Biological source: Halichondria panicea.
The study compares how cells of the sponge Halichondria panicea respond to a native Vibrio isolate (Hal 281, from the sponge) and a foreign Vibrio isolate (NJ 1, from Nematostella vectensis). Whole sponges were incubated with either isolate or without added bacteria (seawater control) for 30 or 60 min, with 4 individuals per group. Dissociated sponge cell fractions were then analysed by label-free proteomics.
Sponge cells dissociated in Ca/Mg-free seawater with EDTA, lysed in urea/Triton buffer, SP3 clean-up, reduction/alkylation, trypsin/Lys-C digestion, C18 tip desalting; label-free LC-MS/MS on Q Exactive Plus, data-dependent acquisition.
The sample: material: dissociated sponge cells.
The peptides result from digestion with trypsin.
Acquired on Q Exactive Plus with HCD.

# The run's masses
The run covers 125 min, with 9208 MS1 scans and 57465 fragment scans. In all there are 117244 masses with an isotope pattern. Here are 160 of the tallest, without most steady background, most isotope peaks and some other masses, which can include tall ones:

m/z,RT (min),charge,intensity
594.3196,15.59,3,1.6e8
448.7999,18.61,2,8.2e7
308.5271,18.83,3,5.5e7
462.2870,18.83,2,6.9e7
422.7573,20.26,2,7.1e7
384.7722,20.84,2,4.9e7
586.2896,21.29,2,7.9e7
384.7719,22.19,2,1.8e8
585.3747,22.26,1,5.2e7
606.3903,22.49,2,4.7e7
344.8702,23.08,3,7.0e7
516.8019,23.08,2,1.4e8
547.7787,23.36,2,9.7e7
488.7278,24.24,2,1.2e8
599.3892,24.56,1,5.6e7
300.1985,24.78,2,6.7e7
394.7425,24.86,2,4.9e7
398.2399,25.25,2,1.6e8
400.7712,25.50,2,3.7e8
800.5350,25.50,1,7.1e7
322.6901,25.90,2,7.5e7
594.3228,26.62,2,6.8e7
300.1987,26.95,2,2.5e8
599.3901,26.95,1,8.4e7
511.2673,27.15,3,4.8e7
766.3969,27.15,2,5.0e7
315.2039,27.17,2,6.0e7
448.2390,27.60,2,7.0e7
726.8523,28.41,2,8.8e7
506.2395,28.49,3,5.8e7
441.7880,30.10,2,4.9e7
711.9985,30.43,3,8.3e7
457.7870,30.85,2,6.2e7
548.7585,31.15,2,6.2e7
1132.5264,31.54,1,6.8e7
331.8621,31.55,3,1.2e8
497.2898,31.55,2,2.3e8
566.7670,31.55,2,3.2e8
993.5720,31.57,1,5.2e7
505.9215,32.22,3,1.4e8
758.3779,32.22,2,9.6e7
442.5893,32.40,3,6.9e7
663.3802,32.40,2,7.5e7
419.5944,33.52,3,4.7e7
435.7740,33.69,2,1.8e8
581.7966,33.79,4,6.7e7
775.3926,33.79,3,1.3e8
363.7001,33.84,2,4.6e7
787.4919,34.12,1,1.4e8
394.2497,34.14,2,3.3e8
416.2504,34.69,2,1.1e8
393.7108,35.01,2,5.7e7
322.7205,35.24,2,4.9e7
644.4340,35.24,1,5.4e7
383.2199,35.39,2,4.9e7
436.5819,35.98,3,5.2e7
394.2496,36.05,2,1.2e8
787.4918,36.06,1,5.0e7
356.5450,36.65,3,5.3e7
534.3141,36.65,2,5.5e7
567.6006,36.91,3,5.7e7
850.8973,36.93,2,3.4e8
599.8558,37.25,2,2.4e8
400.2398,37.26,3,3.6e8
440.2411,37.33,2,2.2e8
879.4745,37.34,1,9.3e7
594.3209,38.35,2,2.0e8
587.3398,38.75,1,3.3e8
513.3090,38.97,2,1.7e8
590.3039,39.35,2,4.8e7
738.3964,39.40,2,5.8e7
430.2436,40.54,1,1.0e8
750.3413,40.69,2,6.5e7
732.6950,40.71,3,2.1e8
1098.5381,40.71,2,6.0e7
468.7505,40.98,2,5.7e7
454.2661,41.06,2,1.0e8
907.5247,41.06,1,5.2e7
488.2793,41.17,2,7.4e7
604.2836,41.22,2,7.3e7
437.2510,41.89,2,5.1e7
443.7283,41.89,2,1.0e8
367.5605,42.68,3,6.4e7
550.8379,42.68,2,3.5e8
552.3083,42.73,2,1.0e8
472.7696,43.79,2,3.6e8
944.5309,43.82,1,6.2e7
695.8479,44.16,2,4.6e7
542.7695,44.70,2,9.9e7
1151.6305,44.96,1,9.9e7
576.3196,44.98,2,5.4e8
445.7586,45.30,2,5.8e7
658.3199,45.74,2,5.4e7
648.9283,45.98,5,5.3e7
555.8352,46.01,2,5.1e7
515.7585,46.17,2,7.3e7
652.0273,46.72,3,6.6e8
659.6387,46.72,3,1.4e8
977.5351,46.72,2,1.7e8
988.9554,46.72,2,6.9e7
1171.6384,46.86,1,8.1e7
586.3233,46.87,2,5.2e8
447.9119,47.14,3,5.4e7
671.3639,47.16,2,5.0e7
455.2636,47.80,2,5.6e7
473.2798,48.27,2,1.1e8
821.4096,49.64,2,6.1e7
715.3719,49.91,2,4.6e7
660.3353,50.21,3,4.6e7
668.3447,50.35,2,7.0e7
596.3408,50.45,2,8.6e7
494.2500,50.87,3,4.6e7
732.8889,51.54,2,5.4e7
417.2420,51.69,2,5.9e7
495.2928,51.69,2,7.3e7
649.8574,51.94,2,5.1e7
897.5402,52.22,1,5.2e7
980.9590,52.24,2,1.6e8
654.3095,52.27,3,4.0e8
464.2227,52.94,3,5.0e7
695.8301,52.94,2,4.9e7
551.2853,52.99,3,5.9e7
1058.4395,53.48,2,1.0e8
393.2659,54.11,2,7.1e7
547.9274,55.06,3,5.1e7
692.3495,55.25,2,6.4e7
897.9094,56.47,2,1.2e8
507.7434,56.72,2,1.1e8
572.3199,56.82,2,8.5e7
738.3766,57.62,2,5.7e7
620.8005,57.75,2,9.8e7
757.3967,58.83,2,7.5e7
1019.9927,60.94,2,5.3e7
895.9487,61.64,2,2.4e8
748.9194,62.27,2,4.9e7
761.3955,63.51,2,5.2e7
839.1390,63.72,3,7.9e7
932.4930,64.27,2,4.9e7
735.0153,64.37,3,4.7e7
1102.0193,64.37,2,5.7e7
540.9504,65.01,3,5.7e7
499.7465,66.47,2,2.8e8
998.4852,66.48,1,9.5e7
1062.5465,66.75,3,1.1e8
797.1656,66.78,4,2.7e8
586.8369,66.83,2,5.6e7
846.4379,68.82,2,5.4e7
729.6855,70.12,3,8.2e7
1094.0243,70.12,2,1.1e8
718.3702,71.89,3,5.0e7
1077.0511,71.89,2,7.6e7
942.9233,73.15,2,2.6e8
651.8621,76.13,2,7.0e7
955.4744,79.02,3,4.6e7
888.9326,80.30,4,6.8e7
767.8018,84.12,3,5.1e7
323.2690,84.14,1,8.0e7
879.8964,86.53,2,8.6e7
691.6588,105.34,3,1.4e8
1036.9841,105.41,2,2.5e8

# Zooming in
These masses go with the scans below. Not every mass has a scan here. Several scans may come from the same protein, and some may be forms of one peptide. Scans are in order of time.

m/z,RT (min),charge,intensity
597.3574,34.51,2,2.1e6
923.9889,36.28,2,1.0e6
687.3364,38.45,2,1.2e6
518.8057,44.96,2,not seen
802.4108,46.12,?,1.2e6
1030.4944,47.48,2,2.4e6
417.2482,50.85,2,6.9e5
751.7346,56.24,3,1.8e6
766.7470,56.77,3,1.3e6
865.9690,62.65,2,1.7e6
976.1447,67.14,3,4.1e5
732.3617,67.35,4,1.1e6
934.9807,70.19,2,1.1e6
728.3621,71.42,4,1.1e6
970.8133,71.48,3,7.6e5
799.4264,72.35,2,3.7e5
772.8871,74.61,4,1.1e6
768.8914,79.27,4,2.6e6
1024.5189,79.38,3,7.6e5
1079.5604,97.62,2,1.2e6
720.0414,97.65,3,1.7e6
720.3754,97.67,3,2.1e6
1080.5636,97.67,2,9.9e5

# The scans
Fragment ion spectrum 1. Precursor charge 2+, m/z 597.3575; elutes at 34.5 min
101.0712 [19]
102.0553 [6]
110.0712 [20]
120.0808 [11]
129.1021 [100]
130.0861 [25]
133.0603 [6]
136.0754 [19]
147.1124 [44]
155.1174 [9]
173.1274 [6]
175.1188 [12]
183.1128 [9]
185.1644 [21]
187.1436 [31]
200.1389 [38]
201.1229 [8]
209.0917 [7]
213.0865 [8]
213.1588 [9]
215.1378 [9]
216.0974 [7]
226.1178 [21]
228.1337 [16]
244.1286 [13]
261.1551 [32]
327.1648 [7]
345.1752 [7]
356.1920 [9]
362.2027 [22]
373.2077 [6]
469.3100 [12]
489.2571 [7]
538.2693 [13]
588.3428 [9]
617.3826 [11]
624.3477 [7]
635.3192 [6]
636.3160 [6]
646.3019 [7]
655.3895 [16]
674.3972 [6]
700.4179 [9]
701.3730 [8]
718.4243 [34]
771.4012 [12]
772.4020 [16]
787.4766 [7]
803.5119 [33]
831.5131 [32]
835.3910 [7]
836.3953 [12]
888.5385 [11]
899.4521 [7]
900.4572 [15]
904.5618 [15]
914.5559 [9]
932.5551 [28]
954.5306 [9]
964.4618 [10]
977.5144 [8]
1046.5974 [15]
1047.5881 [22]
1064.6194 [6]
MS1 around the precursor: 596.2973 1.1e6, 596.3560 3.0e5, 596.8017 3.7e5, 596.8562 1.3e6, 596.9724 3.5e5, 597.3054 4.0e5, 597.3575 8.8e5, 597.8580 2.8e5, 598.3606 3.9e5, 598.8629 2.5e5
Match: RLIFSTITNK isolated at M+1 (near certain)
Source protein: 26S proteasome regulatory subunit 6B (A0A3S8NV18, Halichondria panicea)
Peak identities: 147.1124 (y1), 261.1551 (y2), 362.2027 (y3), 718.4243 (b6), 831.5131 (b7), 932.5551 (b8), 1046.5974 (b9), 129.1021 (y1-H2O), 130.0861 (y1-NH3), 244.1286 (y2-NH3), 345.1752 (y3-NH3), 700.4179 (b6-H2O), 803.5119 (a7), 904.5618 (a8), 588.3428 (precursor-NH3^2), 120.0808 (immonium F)

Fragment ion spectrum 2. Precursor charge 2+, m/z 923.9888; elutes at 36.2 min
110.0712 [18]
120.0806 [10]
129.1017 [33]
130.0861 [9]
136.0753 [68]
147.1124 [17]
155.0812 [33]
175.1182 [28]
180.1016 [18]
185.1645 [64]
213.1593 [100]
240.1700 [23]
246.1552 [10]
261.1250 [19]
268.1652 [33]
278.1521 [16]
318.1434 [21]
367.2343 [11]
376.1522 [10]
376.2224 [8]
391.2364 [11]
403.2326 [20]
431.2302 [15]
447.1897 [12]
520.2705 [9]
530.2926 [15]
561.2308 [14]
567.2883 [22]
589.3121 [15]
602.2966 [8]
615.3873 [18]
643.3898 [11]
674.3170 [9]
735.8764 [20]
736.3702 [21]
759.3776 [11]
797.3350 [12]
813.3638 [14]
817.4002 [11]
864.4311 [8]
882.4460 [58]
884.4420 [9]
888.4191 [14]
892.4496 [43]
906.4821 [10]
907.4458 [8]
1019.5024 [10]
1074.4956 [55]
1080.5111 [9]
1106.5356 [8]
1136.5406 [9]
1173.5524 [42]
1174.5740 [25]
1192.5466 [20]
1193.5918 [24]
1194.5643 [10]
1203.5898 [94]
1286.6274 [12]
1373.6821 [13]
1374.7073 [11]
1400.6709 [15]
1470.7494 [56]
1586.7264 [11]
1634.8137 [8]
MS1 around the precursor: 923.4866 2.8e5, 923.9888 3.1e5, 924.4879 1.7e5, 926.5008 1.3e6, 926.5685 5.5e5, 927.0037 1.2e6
Match: VIYPGLPSHPQHELMK isolated at M+1 (near certain)
Source protein: cystathionine gamma-lyase (CTH, A0A6C0SNG5, Halichondria panicea)
Peak identities: 147.1124 (y1), 278.1521 (y2), 391.2364 (y3), 520.2705 (y4), 882.4460 (y7), 1019.5024 (y8), 1106.5356 (y9), 1203.5898 (y10), 602.2966 (y10^2), 1373.6821 (y12), 1470.7494 (y13), 735.8764 (y13^2), 817.4002 (y14^2), 213.1593 (b2), 376.2224 (b3), 530.2926 (b5), 129.1017 (y1-H2O), 130.0861 (y1-NH3), 261.1250 (y2-NH3), 864.4311 (y7-H2O), 185.1645 (a2), 155.0812 (internal-PG), 268.1652 (internal-PGL), 318.1434 (internal-YPG), 431.2302 (internal-IYPG), 110.0712 (immonium H), 136.0753 (immonium Y)

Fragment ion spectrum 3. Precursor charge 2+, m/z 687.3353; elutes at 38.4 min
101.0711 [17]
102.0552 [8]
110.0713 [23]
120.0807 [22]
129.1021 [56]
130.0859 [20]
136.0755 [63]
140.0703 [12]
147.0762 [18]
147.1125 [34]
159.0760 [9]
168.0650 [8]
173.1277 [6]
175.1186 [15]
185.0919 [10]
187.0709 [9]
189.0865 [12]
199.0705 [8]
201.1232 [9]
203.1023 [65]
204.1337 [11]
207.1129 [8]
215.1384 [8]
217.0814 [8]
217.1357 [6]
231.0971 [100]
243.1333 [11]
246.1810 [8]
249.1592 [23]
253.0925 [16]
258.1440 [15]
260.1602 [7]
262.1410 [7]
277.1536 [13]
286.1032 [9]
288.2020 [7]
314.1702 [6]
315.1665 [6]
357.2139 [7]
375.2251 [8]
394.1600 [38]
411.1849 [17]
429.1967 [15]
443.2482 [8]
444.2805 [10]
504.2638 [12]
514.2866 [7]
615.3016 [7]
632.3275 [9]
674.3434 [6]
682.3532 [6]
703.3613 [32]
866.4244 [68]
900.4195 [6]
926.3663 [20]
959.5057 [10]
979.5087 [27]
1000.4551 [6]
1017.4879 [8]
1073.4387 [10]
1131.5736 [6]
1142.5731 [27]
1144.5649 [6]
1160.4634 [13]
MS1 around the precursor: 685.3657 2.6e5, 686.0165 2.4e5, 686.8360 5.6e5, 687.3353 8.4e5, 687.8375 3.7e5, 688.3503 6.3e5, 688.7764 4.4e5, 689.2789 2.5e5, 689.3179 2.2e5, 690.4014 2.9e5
Match: TEYLYAQEEVK isolated at M+1 (near certain)
Source protein: 26S proteasome regulatory subunit 6B (A0A3S8NV18, Halichondria panicea)
Peak identities: 147.1125 (y1), 246.1810 (y2), 375.2251 (y3), 504.2638 (y4), 632.3275 (y5), 703.3613 (y6), 866.4244 (y7), 979.5087 (y8), 1142.5731 (y9), 231.0971 (b2), 394.1600 (b3), 129.1021 (y1-H2O), 130.0859 (y1-NH3), 357.2139 (y3-H2O), 615.3016 (y5-NH3), 203.1023 (a2), 249.1592 (internal-YL-CO), 277.1536 (internal-YL), 101.0711 (immonium Q), 102.0552 (immonium E), 136.0755 (immonium Y)

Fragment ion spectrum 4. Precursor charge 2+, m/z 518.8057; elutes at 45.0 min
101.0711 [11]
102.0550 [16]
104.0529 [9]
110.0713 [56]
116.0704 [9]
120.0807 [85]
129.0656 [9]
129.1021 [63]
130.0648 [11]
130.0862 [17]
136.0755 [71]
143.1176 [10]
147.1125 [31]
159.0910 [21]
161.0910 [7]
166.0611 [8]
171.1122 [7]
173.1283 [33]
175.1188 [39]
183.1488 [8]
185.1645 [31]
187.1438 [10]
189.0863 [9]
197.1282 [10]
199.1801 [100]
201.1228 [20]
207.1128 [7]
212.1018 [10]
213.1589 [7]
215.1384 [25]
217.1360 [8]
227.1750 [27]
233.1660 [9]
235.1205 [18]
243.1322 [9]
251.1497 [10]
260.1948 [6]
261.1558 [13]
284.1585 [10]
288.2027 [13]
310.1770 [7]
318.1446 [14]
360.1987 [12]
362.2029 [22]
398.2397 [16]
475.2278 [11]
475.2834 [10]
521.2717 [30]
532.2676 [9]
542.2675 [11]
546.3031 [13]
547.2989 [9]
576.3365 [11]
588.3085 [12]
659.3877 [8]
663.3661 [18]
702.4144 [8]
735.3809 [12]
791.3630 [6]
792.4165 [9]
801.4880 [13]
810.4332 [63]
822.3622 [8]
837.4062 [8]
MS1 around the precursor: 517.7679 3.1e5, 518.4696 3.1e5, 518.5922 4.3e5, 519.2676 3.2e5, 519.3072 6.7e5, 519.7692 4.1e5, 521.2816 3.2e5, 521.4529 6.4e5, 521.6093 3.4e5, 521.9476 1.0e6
Match: LIFSTITNK (near certain)
Source protein: 26S proteasome regulatory subunit 6B (A0A3S8NV18, Halichondria panicea)
Peak identities: 147.1125 (y1), 261.1558 (y2), 362.2029 (y3), 475.2834 (y4), 576.3365 (y5), 663.3661 (y6), 810.4332 (y7), 227.1750 (b2), 129.1021 (y1-H2O), 130.0862 (y1-NH3), 792.4165 (y7-H2O), 199.1801 (a2), 120.0807 (immonium F)

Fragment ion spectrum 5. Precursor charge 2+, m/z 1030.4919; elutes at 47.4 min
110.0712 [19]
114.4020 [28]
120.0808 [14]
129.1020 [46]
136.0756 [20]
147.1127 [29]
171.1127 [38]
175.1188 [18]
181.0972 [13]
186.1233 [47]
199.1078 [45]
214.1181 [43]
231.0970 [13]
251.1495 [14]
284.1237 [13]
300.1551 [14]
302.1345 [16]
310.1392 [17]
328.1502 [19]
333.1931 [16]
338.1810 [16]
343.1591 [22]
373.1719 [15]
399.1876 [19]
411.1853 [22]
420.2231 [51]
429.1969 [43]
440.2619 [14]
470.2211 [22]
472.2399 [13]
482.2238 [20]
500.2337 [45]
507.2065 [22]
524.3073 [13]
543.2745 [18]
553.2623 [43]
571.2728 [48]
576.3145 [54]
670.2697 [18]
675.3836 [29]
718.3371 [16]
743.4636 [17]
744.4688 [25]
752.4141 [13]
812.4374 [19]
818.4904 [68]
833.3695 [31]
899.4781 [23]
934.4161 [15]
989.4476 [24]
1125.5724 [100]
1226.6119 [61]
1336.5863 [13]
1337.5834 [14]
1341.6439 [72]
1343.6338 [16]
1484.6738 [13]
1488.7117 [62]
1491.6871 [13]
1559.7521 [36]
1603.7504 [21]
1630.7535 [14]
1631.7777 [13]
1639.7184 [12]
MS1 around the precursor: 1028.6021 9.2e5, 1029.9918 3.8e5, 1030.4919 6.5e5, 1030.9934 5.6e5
Match: TPTEAAFDTPESHVGVSWK isolated at M+1 (near certain)
Source protein: Cystathionine beta-synthase (A0A6C0SL54, Halichondria panicea)
Peak identities: 147.1127 (y1), 333.1931 (y2), 420.2231 (y3), 576.3145 (y5), 675.3836 (y6), 812.4374 (y7), 899.4781 (y8), 1125.5724 (y10), 1226.6119 (y11), 1341.6439 (y12), 1488.7117 (y13), 1559.7521 (y14), 199.1078 (b2), 300.1551 (b3), 429.1969 (b4), 500.2337 (b5), 571.2728 (b6), 718.3371 (b7), 833.3695 (b8), 934.4161 (b9), 129.1020 (y1-H2O), 181.0972 (b2-H2O), 411.1853 (b4-H2O), 482.2238 (b5-H2O), 553.2623 (b6-H2O), 171.1127 (a2), 472.2399 (a5), 543.2745 (a6), 231.0970 (internal-TE), 284.1237 (internal-TEA-H2O), 302.1345 (internal-TEA), 310.1392 (internal-PTE-H2O), 328.1502 (internal-PTE), 373.1719 (internal-TEAA), 399.1876 (internal-PTEA), 470.2211 (internal-PTEAA), 110.0712 (immonium H), 120.0808 (immonium F)

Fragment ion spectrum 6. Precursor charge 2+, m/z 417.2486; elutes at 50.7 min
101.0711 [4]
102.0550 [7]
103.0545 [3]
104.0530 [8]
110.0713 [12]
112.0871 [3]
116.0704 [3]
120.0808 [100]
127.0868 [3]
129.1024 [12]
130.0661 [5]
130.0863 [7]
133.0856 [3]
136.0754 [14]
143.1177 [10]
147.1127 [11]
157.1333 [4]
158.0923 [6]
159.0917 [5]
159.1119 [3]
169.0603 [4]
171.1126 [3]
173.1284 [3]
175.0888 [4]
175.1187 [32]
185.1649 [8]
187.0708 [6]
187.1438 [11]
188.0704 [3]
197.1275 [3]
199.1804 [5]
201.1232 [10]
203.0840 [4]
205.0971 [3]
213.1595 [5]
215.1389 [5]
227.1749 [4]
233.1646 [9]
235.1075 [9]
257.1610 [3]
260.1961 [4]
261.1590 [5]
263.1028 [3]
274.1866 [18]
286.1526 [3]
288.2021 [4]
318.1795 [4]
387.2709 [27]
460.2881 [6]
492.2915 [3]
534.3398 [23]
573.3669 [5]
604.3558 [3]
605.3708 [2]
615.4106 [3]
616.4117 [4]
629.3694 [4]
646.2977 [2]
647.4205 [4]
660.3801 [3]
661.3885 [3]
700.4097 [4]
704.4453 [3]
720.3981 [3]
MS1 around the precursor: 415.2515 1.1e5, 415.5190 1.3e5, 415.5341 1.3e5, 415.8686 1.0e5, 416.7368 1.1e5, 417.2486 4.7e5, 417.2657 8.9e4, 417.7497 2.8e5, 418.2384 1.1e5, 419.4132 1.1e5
Match: ADIFLVR (near certain)
Source protein: vesicle-fusing ATPase (A0A3S8NV19, Halichondria panicea)
Peak identities: 175.1187 (y1), 274.1866 (y2), 387.2709 (y3), 534.3398 (y4), 647.4205 (y5), 187.0708 (b2), 158.0923 (y1-NH3), 257.1610 (y2-NH3), 169.0603 (b2-H2O), 185.1649 (internal-LV-CO), 213.1595 (internal-LV), 233.1646 (internal-IF-CO), 261.1590 (internal-IF), 112.0871 (immonium R-NH3), 120.0808 (immonium F)

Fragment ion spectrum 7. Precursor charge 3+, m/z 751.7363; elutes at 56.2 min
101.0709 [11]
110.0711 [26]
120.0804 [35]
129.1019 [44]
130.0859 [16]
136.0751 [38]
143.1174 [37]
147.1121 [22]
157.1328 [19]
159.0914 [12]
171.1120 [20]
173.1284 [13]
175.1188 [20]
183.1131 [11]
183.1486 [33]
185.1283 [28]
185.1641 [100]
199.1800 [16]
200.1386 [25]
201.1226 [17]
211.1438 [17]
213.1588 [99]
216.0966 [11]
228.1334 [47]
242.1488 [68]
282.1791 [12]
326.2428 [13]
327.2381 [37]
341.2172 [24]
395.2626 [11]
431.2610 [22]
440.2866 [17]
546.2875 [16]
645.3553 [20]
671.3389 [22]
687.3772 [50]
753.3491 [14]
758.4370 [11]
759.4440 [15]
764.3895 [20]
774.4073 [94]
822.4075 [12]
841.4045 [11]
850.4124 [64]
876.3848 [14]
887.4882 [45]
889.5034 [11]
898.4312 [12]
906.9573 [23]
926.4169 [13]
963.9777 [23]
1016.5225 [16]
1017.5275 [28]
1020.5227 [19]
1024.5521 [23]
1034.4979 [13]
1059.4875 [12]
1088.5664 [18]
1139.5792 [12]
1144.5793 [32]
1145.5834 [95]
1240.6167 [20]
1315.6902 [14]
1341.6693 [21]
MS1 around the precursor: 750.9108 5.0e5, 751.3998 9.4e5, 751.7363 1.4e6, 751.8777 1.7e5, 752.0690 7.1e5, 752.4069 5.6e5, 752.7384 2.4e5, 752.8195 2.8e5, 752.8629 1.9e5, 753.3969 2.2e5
Match: VLLNLGDSVTTDHISPAGSISR isolated at M+1 (near certain)
Source protein: Cytoplasmic aconitate hydratase (A0A6G6CSS7, Halichondria panicea)
Peak identities: 175.1188 (y1), 687.3772 (y7), 774.4073 (y8), 887.4882 (y9), 1024.5521 (y10), 1139.5792 (y11), 1240.6167 (y12), 1341.6693 (y13), 671.3389 (y13^2), 764.3895 (y15^2), 850.4124 (y17^2), 906.9573 (y18^2), 963.9777 (y19^2), 1020.5227 (y20^2), 213.1588 (b2), 326.2428 (b3), 440.2866 (b4), 841.4045 (y17-H2O^2), 185.1641 (a2), 143.1174 (internal-LG-CO), 171.1120 (internal-LG), 173.1284 (internal-VT-CO), 183.1131 (internal-VT-H2O), 200.1386 (internal-LN-CO), 201.1226 (internal-VT), 216.0966 (internal-AGS), 228.1334 (internal-LN), 341.2172 (internal-LLN), 110.0711 (immonium H)

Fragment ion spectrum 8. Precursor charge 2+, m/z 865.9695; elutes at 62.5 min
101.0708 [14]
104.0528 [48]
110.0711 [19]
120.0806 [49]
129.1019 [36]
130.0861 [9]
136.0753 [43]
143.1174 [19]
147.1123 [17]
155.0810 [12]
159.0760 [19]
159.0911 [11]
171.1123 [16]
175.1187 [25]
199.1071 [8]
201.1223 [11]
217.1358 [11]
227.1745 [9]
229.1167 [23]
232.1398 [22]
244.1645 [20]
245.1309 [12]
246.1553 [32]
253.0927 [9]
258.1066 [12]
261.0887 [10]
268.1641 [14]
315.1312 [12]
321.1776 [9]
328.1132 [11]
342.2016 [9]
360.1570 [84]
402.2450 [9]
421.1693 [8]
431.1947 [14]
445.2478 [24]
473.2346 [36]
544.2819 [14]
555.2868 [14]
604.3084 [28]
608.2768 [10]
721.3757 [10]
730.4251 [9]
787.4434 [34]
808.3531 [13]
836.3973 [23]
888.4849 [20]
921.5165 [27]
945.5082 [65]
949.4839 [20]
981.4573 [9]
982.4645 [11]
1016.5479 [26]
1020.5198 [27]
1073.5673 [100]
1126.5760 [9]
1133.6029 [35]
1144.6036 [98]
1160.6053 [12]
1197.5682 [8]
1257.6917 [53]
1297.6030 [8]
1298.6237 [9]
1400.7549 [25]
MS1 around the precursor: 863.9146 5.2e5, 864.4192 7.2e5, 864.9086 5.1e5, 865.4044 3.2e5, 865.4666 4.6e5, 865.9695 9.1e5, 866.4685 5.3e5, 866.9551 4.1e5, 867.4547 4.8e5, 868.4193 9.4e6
Match: LDMIIAGAGTGGTVAGIGR isolated at M+1 (near certain)
Source protein: Cystathionine beta-synthase (A0A6C0SL54, Halichondria panicea)
Peak identities: 175.1187 (y1), 232.1398 (y2), 402.2450 (y4), 730.4251 (y8), 787.4434 (y9), 888.4849 (y10), 945.5082 (y11), 1016.5479 (y12), 1073.5673 (y13), 1144.6036 (y14), 1257.6917 (y15), 229.1167 (b2), 360.1570 (b3), 473.2346 (b4), 201.1223 (a2), 445.2478 (a4), 143.1174 (internal-VA-CO), 159.0760 (internal-GT), 171.1123 (internal-VA), 217.1358 (internal-MI-CO), 227.1745 (internal-II), 245.1309 (internal-MI), 104.0528 (immonium M)

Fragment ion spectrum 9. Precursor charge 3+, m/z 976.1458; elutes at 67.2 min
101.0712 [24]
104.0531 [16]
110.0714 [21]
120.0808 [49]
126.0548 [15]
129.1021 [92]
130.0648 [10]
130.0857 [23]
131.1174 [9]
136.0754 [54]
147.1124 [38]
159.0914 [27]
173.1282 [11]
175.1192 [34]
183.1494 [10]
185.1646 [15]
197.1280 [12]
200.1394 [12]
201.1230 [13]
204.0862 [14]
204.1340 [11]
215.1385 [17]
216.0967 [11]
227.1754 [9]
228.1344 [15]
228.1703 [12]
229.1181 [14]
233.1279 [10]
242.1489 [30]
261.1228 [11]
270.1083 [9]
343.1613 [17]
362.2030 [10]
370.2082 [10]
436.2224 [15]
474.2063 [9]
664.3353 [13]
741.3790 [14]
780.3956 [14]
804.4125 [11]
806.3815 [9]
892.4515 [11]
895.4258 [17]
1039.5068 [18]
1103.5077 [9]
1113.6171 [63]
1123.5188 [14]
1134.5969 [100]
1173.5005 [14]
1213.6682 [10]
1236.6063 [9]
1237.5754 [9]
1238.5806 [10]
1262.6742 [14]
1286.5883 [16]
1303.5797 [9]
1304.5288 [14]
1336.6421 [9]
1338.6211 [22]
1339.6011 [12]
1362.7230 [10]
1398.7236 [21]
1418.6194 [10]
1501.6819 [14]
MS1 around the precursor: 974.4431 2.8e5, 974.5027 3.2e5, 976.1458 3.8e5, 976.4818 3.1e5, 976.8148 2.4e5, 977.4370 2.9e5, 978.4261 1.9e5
Match: SVDRDVEEGADMLM[+15.9949]VKPGMAYLDIVR isolated at M+1 (toss-up) or SVDRDVEEGADM[+15.9949]LMVKPGMAYLDIVR isolated at M+1 (long shot)
The site of the modification is ambiguous.
Source protein: Delta-aminolevulinic acid dehydratase (A0A6C0SMS0, Halichondria panicea), if the peptide is right
Peak identities (top candidate): 175.1192 (y1), 1134.5969 (y10), 1262.6742 (y11), 1173.5005 (b11), 1304.5288 (b12), 104.0531 (immonium M), 136.0754 (immonium Y)

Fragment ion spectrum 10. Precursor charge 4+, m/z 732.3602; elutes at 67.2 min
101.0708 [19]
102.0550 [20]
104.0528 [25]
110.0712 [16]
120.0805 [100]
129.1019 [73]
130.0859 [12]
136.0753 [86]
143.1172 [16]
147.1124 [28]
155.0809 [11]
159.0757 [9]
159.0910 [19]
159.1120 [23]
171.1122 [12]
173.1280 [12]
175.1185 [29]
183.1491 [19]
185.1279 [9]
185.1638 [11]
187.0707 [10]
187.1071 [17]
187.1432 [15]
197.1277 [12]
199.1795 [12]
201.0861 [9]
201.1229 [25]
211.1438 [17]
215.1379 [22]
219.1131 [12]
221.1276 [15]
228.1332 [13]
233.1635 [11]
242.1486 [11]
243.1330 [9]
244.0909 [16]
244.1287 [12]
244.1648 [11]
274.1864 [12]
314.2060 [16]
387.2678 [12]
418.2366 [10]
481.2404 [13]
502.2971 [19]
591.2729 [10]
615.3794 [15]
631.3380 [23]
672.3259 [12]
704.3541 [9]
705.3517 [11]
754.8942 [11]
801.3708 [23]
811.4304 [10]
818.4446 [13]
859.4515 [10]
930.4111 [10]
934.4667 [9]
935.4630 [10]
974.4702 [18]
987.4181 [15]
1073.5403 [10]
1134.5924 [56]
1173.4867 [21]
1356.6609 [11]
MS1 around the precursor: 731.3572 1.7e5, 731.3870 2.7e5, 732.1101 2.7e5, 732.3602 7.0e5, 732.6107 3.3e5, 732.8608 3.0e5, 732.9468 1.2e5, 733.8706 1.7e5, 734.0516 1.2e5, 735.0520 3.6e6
Match: SVDRDVEEGADMLM[+15.9949]VKPGMAYLDIVR isolated at M+1 (very likely)
Source protein: Delta-aminolevulinic acid dehydratase (A0A6C0SMS0, Halichondria panicea)
Peak identities: 175.1185 (y1), 274.1864 (y2), 387.2678 (y3), 502.2971 (y4), 615.3794 (y5), 1134.5924 (y10), 754.8942 (y13^2), 811.4304 (y14^2), 934.4667 (y16^2), 187.1071 (b2), 672.3259 (b6), 801.3708 (b7), 930.4111 (b8), 987.4181 (b9), 1173.4867 (b11), 159.1120 (a2), 244.0909 (internal-GAD), 102.0550 (immonium E), 104.0528 (immonium M), 136.0753 (immonium Y)

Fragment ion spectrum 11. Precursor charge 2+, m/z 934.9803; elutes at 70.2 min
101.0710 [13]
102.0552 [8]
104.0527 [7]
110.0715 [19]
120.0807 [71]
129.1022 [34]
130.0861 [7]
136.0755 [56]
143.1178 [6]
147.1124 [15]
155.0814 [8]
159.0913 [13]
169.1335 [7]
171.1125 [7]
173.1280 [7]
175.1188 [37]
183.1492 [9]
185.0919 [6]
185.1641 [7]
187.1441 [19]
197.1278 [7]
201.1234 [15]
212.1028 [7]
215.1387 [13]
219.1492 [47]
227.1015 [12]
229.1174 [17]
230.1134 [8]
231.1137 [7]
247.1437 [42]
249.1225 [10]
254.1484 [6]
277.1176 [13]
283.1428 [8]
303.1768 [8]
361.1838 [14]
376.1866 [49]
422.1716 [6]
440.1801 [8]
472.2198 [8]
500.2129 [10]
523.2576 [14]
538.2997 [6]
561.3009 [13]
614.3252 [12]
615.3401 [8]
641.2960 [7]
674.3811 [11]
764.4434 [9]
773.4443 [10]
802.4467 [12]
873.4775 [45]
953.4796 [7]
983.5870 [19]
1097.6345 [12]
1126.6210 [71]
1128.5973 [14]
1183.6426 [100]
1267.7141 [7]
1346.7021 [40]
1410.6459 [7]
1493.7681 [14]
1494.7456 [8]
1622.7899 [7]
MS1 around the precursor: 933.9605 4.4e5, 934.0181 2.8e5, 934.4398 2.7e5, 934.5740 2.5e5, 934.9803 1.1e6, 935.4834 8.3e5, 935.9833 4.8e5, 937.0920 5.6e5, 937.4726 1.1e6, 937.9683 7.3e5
Match: FVEFYGPGVAQLSIADR (near certain)
Source protein: Cytoplasmic aconitate hydratase (A0A6G6CSS7, Halichondria panicea)
Peak identities: 175.1188 (y1), 361.1838 (y3), 561.3009 (y5), 674.3811 (y6), 802.4467 (y7), 873.4775 (y8), 1126.6210 (y11), 1183.6426 (y12), 1346.7021 (y13), 1493.7681 (y14), 247.1437 (b2), 376.1866 (b3), 523.2576 (b4), 219.1492 (a2), 143.1178 (internal-VA-CO), 155.0814 (internal-GP), 171.1125 (internal-VA), 173.1280 (internal-LS-CO), 201.1234 (internal-LS), 212.1028 (internal-GPG), 229.1174 (internal-VE), 249.1225 (internal-EF-CO), 254.1484 (internal-PGV), 277.1176 (internal-EF), 422.1716 (internal-EFY-H2O), 440.1801 (internal-EFY), 101.0710 (immonium Q), 102.0552 (immonium E), 120.0807 (immonium F), 136.0755 (immonium Y)

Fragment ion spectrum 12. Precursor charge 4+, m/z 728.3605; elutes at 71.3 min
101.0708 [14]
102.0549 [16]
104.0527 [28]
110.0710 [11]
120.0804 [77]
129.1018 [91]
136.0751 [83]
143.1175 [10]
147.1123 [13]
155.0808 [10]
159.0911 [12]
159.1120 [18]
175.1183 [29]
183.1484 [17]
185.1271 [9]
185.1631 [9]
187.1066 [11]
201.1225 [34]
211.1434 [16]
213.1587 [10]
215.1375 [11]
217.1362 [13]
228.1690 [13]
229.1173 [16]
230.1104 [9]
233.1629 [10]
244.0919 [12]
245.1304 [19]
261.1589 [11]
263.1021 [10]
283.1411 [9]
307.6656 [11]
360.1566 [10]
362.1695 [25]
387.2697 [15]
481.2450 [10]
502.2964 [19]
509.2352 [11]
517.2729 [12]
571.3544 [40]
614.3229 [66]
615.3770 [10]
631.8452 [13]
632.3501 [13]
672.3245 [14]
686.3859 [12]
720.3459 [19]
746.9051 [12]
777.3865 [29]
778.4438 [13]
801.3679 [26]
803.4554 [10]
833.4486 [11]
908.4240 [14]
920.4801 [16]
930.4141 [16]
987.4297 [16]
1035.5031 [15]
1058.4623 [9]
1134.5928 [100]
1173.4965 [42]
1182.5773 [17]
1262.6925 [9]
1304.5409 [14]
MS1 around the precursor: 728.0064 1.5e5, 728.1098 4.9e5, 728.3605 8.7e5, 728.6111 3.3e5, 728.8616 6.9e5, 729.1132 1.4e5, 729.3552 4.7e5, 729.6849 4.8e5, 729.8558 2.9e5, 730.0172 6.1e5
Match: SVDRDVEEGADMLMVKPGMAYLDIVR isolated at M+1 (near certain)
Source protein: Delta-aminolevulinic acid dehydratase (A0A6C0SMS0, Halichondria panicea)
Peak identities: 175.1183 (y1), 387.2697 (y3), 502.2964 (y4), 615.3770 (y5), 778.4438 (y6), 1134.5928 (y10), 1262.6925 (y11), 631.8452 (y11^2), 746.9051 (y13^2), 803.4554 (y14^2), 187.1066 (b2), 672.3245 (b6), 801.3679 (b7), 930.4141 (b8), 987.4297 (b9), 1058.4623 (b10), 1173.4965 (b11), 1304.5409 (b12), 159.1120 (a2), 244.0919 (internal-GAD), 360.1566 (internal-DML), 102.0549 (immonium E), 104.0527 (immonium M), 136.0751 (immonium Y), 632.3501 (y11^2 M+1)

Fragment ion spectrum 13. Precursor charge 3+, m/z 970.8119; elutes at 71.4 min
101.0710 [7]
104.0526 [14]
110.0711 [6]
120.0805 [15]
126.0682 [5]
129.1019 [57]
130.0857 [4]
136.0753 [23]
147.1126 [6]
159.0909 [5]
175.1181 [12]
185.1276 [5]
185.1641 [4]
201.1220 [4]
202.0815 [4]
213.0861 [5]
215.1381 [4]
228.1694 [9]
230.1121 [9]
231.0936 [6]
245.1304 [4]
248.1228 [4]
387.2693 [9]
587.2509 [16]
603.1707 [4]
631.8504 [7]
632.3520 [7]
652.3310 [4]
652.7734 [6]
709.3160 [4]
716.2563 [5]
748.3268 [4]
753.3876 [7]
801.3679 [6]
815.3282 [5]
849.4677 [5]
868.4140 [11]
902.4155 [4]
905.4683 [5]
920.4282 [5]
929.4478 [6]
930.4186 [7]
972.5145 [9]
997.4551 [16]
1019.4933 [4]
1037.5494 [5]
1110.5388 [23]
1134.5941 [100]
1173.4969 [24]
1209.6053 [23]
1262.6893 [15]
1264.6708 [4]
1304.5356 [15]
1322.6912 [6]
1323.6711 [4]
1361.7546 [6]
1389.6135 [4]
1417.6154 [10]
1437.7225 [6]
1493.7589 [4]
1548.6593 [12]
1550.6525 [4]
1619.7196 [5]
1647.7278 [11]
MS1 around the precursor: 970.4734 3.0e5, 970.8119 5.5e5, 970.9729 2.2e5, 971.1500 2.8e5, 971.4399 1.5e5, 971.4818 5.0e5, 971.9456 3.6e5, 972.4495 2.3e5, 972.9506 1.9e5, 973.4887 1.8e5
Match: SVDRDVEEGADMLMVKPGMAYLDIVR isolated at M+1 (very likely)
Source protein: Delta-aminolevulinic acid dehydratase (A0A6C0SMS0, Halichondria panicea)
Peak identities: 175.1181 (y1), 387.2693 (y3), 1037.5494 (y9), 1134.5941 (y10), 1262.6893 (y11), 631.8504 (y11^2), 1361.7546 (y12), 801.3679 (b7), 930.4186 (b8), 1173.4969 (b11), 587.2509 (b11^2), 1304.5356 (b12), 652.7734 (b12^2), 1417.6154 (b13), 709.3160 (b13^2), 1548.6593 (b14), 1647.7278 (b15), 1110.5388 (y20-H2O^2), 902.4155 (a8), 228.1694 (internal-VK), 245.1304 (internal-ML), 104.0526 (immonium M), 136.0753 (immonium Y), 632.3520 (y11^2 M+1)

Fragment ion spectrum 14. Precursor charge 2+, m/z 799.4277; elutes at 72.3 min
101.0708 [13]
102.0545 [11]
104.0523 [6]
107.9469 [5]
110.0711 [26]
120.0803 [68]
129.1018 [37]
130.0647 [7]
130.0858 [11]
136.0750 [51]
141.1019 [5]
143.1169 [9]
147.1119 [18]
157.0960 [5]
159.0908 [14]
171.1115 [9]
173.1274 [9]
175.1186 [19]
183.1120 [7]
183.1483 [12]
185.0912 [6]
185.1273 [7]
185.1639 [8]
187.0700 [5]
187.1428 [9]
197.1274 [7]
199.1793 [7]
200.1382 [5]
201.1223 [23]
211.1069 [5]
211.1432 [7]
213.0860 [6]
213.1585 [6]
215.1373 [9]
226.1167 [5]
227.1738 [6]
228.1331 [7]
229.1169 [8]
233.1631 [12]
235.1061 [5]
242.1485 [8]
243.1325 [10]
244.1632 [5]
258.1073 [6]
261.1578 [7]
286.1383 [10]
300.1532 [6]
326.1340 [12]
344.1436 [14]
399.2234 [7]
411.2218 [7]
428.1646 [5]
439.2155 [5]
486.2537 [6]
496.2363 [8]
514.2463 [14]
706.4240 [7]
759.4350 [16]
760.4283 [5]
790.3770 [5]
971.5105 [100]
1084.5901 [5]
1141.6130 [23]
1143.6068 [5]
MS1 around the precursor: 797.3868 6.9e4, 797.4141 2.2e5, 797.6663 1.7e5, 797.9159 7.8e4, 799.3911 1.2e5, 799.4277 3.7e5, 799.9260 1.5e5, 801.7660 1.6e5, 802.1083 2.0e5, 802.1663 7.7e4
Match: EVDIGIPDATGRLEI (very likely)
Source protein: vesicle-fusing ATPase (A0A3S8NV19, Halichondria panicea)
Peak identities: 759.4350 (y7), 971.5105 (y9), 486.2537 (y9^2), 1084.5901 (y10), 1141.6130 (y11), 229.1169 (b2), 344.1436 (b3), 514.2463 (b5), 243.1325 (y2-H2O), 211.1069 (b2-H2O), 326.1340 (b3-H2O), 439.2155 (b4-H2O), 496.2363 (b5-H2O), 102.0545 (a1), 201.1223 (a2), 286.1383 (internal-DIG), 399.2234 (internal-DIGI)

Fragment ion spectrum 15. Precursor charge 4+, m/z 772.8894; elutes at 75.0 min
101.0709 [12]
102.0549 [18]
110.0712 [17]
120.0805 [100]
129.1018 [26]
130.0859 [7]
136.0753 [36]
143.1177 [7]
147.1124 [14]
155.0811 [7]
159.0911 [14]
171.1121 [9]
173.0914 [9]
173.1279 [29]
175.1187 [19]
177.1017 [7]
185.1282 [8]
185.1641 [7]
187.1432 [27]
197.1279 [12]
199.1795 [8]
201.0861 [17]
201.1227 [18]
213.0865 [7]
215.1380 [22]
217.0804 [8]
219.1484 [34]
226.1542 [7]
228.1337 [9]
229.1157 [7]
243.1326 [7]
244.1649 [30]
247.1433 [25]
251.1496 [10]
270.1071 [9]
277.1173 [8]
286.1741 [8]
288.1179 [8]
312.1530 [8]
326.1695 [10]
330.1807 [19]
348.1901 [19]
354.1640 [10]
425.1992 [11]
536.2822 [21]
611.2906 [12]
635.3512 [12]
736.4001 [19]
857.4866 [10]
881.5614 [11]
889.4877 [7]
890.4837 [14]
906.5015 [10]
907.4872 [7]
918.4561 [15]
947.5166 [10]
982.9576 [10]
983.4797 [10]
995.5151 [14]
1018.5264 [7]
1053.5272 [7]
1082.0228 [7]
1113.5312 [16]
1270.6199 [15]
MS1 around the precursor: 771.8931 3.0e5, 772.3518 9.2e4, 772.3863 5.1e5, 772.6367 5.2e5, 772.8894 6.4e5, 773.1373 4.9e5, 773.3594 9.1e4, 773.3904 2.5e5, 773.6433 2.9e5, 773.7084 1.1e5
Match: VFTLAESLGGFESLVEHPWSM[+15.9949]THASIPK isolated at M+2 (very likely)
Source protein: cystathionine gamma-lyase (CTH, A0A6C0SNG5, Halichondria panicea)
Peak identities: 147.1124 (y1), 244.1649 (y2), 1270.6199 (y11), 918.4561 (y16^2), 1113.5312 (y20^2), 247.1433 (b2), 348.1901 (b3), 129.1018 (y1-H2O), 130.0859 (y1-NH3), 226.1542 (y2-H2O), 635.3512 (y6-NH3), 736.4001 (y7-NH3), 330.1807 (b3-H2O), 219.1484 (a2), 228.1337 (internal-LGG), 270.1071 (internal-AES-H2O), 286.1741 (internal-TLA), 288.1179 (internal-AES), 102.0549 (immonium E), 110.0712 (immonium H), 120.0805 (immonium F), 159.0911 (immonium W)

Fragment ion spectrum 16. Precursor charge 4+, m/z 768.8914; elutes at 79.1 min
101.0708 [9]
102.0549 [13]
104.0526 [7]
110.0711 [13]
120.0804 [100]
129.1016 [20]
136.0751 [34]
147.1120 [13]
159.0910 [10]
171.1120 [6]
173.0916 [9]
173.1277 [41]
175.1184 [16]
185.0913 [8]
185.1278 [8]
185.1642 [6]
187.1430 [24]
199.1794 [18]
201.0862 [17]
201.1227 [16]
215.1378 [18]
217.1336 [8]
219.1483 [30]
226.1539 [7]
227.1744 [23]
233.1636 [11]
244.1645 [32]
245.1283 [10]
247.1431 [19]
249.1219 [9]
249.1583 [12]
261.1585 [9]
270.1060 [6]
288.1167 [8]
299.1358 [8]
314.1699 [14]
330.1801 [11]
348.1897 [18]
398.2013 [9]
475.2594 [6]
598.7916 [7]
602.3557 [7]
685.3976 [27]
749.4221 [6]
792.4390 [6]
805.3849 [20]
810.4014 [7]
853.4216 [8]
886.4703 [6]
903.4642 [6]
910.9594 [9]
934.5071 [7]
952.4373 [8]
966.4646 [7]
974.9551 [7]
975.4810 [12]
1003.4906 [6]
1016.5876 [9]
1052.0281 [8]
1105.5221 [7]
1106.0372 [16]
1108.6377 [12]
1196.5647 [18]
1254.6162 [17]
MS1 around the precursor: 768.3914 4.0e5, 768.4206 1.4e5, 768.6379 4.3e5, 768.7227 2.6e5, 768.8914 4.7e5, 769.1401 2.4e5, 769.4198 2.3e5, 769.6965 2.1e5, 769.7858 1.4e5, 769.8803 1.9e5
Match: VFTLAESLGGFESLVEHPWSMTHASIPK isolated at M+2 (very likely)
Source protein: cystathionine gamma-lyase (CTH, A0A6C0SNG5, Halichondria panicea)
Peak identities: 147.1120 (y1), 244.1645 (y2), 1254.6162 (y11), 810.4014 (y14^2), 1105.5221 (y20^2), 247.1431 (b2), 348.1897 (b3), 975.4810 (b27^3), 129.1016 (y1-H2O), 226.1539 (y2-H2O), 249.1583 (y5-H2O^2), 966.4646 (y17-NH3^2), 330.1801 (b3-H2O), 219.1483 (a2), 270.1060 (internal-AES-H2O), 288.1167 (internal-AES), 314.1699 (internal-LAE), 102.0549 (immonium E), 104.0526 (immonium M), 110.0711 (immonium H), 120.0804 (immonium F), 159.0910 (immonium W)

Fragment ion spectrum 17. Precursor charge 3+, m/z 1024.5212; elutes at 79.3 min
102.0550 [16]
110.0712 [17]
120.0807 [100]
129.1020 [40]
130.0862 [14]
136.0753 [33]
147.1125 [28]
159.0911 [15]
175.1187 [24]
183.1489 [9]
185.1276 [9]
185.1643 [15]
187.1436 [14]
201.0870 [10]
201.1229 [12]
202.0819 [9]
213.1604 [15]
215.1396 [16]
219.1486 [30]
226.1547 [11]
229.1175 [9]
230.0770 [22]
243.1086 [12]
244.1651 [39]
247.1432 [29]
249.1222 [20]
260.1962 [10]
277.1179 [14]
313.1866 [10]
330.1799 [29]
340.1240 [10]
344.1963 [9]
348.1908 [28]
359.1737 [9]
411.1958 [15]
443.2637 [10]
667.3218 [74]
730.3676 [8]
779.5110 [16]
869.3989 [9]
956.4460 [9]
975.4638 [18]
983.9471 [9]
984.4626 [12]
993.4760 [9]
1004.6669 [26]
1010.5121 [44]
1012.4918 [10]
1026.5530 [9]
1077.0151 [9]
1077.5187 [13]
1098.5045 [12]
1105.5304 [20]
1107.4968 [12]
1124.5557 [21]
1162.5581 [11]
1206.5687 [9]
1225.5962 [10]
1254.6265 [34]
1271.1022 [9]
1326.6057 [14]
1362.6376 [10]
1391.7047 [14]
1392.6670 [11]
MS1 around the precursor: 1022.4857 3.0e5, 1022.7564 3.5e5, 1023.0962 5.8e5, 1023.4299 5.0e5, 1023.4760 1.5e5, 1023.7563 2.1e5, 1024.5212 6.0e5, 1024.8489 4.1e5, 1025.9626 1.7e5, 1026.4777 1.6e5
Match: VFTLAESLGGFESLVEHPWSMTHASIPK isolated at M+1 (very likely)
Source protein: cystathionine gamma-lyase (CTH, A0A6C0SNG5, Halichondria panicea)
Peak identities: 147.1125 (y1), 244.1651 (y2), 1254.6265 (y11), 1077.0151 (y19^2), 1105.5304 (y20^2), 247.1432 (b2), 348.1908 (b3), 129.1020 (y1-H2O), 130.0862 (y1-NH3), 226.1547 (y2-H2O), 330.1799 (b3-H2O), 443.2637 (b4-H2O), 730.3676 (b7-H2O), 219.1486 (a2), 102.0550 (immonium E), 110.0712 (immonium H), 120.0807 (immonium F), 159.0911 (immonium W), 1077.5187 (y19^2 M+1)

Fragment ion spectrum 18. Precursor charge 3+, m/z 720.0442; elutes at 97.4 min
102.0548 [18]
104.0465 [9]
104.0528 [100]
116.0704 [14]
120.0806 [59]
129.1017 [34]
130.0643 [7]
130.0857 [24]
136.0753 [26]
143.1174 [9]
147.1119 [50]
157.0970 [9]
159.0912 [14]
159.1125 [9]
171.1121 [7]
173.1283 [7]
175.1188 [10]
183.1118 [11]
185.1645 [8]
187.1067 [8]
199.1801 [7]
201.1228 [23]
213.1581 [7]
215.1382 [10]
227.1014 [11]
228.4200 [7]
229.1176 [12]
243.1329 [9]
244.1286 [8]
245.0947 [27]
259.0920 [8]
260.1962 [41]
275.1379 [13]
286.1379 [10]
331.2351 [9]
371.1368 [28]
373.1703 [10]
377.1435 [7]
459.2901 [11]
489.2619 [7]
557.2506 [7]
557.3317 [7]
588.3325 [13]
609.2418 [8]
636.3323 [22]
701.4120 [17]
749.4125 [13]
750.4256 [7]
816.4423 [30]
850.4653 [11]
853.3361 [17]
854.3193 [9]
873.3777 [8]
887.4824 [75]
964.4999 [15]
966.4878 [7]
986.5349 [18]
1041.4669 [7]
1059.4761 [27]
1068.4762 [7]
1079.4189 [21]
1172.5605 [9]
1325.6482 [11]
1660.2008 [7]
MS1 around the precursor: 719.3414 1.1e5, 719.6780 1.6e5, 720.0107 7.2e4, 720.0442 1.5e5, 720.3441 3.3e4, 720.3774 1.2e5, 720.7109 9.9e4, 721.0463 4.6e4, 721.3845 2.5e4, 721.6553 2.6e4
Match: VSVGLEETEDLVADLEQALK (near certain)
Source protein: cystathionine gamma-lyase (CTH, A0A6C0SNG5, Halichondria panicea)
Peak identities: 147.1119 (y1), 260.1962 (y2), 331.2351 (y3), 459.2901 (y4), 588.3325 (y5), 701.4120 (y6), 816.4423 (y7), 887.4824 (y8), 187.1067 (b2), 1059.4761 (b10), 1172.5605 (b11), 129.1017 (y1-H2O), 130.0857 (y1-NH3), 1041.4669 (b10-H2O), 159.1125 (a2), 244.1286 (internal-SVG), 286.1379 (internal-VAD), 102.0548 (immonium E)

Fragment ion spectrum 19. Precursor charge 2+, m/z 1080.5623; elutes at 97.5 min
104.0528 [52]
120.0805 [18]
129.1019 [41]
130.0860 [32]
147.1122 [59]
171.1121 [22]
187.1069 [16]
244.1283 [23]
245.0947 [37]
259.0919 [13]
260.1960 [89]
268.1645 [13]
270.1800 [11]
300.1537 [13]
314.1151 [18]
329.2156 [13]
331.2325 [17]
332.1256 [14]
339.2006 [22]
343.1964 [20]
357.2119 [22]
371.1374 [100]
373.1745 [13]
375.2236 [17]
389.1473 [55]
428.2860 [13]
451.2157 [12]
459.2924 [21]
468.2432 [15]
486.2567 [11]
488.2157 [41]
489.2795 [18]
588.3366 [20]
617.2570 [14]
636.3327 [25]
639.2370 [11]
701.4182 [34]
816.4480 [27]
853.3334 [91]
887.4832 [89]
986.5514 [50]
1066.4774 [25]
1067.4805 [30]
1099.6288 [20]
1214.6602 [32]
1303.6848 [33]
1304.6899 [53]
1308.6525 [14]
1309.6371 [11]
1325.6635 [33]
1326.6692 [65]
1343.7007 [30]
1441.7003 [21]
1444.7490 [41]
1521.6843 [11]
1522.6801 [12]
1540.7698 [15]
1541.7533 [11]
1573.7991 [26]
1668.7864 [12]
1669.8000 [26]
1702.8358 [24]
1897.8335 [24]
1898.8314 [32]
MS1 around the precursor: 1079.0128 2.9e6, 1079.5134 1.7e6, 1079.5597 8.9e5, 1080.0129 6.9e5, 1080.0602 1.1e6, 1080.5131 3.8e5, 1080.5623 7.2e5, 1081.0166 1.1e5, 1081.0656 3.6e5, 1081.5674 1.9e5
Match: VSVGLEETEDLVADLEQALK isolated at M+2 (near certain)
Source protein: cystathionine gamma-lyase (CTH, A0A6C0SNG5, Halichondria panicea)
Peak identities: 147.1122 (y1), 260.1960 (y2), 331.2325 (y3), 459.2924 (y4), 588.3366 (y5), 701.4182 (y6), 816.4480 (y7), 887.4832 (y8), 986.5514 (y9), 1099.6288 (y10), 1214.6602 (y11), 1343.7007 (y12), 1444.7490 (y13), 1573.7991 (y14), 1702.8358 (y15), 187.1069 (b2), 343.1964 (b4), 129.1019 (y1-H2O), 130.0860 (y1-NH3), 1326.6692 (y12-NH3), 268.1645 (b3-H2O), 244.1283 (internal-SVG), 270.1800 (internal-VGL), 300.1537 (internal-GLE), 357.2119 (internal-SVGL)

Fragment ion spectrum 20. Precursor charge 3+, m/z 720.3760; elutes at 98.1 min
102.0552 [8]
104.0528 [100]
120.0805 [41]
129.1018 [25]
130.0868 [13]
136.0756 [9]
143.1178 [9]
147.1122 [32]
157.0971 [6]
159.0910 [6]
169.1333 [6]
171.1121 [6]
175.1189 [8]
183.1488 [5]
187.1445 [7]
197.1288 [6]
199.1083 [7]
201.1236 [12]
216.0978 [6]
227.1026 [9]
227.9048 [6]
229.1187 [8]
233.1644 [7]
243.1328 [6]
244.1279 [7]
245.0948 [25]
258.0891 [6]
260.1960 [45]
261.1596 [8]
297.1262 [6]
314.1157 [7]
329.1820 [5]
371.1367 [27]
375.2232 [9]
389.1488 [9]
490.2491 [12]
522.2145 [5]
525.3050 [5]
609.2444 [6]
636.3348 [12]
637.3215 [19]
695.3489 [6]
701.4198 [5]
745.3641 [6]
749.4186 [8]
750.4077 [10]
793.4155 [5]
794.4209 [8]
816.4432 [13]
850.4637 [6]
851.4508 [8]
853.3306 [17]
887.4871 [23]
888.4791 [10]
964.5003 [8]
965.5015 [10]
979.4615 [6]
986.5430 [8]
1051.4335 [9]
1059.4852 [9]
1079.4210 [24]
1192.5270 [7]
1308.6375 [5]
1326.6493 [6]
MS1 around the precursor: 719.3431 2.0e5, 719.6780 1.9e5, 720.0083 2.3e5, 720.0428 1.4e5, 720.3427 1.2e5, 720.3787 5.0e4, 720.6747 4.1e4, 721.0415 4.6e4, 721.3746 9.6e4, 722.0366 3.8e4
Match: VSVGLEETEDLVADLEQALK isolated at M+1 (very likely)
Source protein: cystathionine gamma-lyase (CTH, A0A6C0SNG5, Halichondria panicea)
Peak identities: 147.1122 (y1), 260.1960 (y2), 701.4198 (y6), 816.4432 (y7), 887.4871 (y8), 986.5430 (y9), 1059.4852 (b10), 129.1018 (y1-H2O), 130.0868 (y1-NH3), 102.0552 (immonium E)

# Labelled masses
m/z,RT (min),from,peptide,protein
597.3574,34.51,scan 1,RLIFSTITNK isolated at M+1,26S proteasome regulatory subunit 6B (A0A3S8NV18)
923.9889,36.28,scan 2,VIYPGLPSHPQHELMK isolated at M+1,CTH
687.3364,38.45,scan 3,TEYLYAQEEVK isolated at M+1,26S proteasome regulatory subunit 6B (A0A3S8NV18)
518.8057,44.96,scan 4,LIFSTITNK,26S proteasome regulatory subunit 6B (A0A3S8NV18)
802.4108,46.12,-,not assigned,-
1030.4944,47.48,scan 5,TPTEAAFDTPESHVGVSWK isolated at M+1,Cystathionine beta-synthase (A0A6C0SL54)
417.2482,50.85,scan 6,ADIFLVR,vesicle-fusing ATPase (A0A3S8NV19)
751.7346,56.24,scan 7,VLLNLGDSVTTDHISPAGSISR isolated at M+1,Cytoplasmic aconitate hydratase (A0A6G6CSS7)
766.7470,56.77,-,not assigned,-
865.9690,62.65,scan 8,LDMIIAGAGTGGTVAGIGR isolated at M+1,Cystathionine beta-synthase (A0A6C0SL54)
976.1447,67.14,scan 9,SVDRDVEEGADMLM[+15.9949]VKPGMAYLDIVR isolated at M+1 (uncertain),"Delta-aminolevulinic acid dehydratase (A0A6C0SMS0), if the peptide is right"
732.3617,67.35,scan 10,SVDRDVEEGADMLM[+15.9949]VKPGMAYLDIVR isolated at M+1,Delta-aminolevulinic acid dehydratase (A0A6C0SMS0)
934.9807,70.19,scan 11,FVEFYGPGVAQLSIADR,Cytoplasmic aconitate hydratase (A0A6G6CSS7)
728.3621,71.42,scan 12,SVDRDVEEGADMLMVKPGMAYLDIVR isolated at M+1,Delta-aminolevulinic acid dehydratase (A0A6C0SMS0)
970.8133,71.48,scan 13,SVDRDVEEGADMLMVKPGMAYLDIVR isolated at M+1,Delta-aminolevulinic acid dehydratase (A0A6C0SMS0)
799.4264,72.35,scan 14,EVDIGIPDATGRLEI,vesicle-fusing ATPase (A0A3S8NV19)
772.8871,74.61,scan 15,VFTLAESLGGFESLVEHPWSM[+15.9949]THASIPK isolated at M+2,CTH
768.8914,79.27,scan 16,VFTLAESLGGFESLVEHPWSMTHASIPK isolated at M+2,CTH
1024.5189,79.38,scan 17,VFTLAESLGGFESLVEHPWSMTHASIPK isolated at M+1,CTH
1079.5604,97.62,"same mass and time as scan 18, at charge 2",VSVGLEETEDLVADLEQALK,CTH
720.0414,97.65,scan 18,VSVGLEETEDLVADLEQALK,CTH
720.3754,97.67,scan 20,VSVGLEETEDLVADLEQALK isolated at M+1,CTH
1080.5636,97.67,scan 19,VSVGLEETEDLVADLEQALK isolated at M+2,CTH

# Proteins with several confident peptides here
- Scans 1, 3 and 4: 3 peptides of 26S proteasome regulatory subunit 6B (A0A3S8NV18, Halichondria panicea). These scans cover residues 69-79 and 341-350 of its 417 residues.
- Scans 2, 15, 16, 17, 18, 19 and 20: 3 peptides of cystathionine gamma-lyase (CTH, A0A6C0SNG5, Halichondria panicea). These scans cover residues 278-293, 320-347 and 362-381 of its 384 residues.
- Scans 5 and 8: 2 peptides of Cystathionine beta-synthase (A0A6C0SL54, Halichondria panicea). These scans cover residues 163-181 and 220-238 of its 511 residues.
- Scans 6 and 14: 2 peptides of vesicle-fusing ATPase (A0A3S8NV19, Halichondria panicea). These scans cover residues 147-153 and 364-378 of its 803 residues.
- Scans 7 and 11: 2 peptides of Cytoplasmic aconitate hydratase (A0A6G6CSS7, Halichondria panicea). These scans cover residues 277-293 and 667-688 of its 891 residues.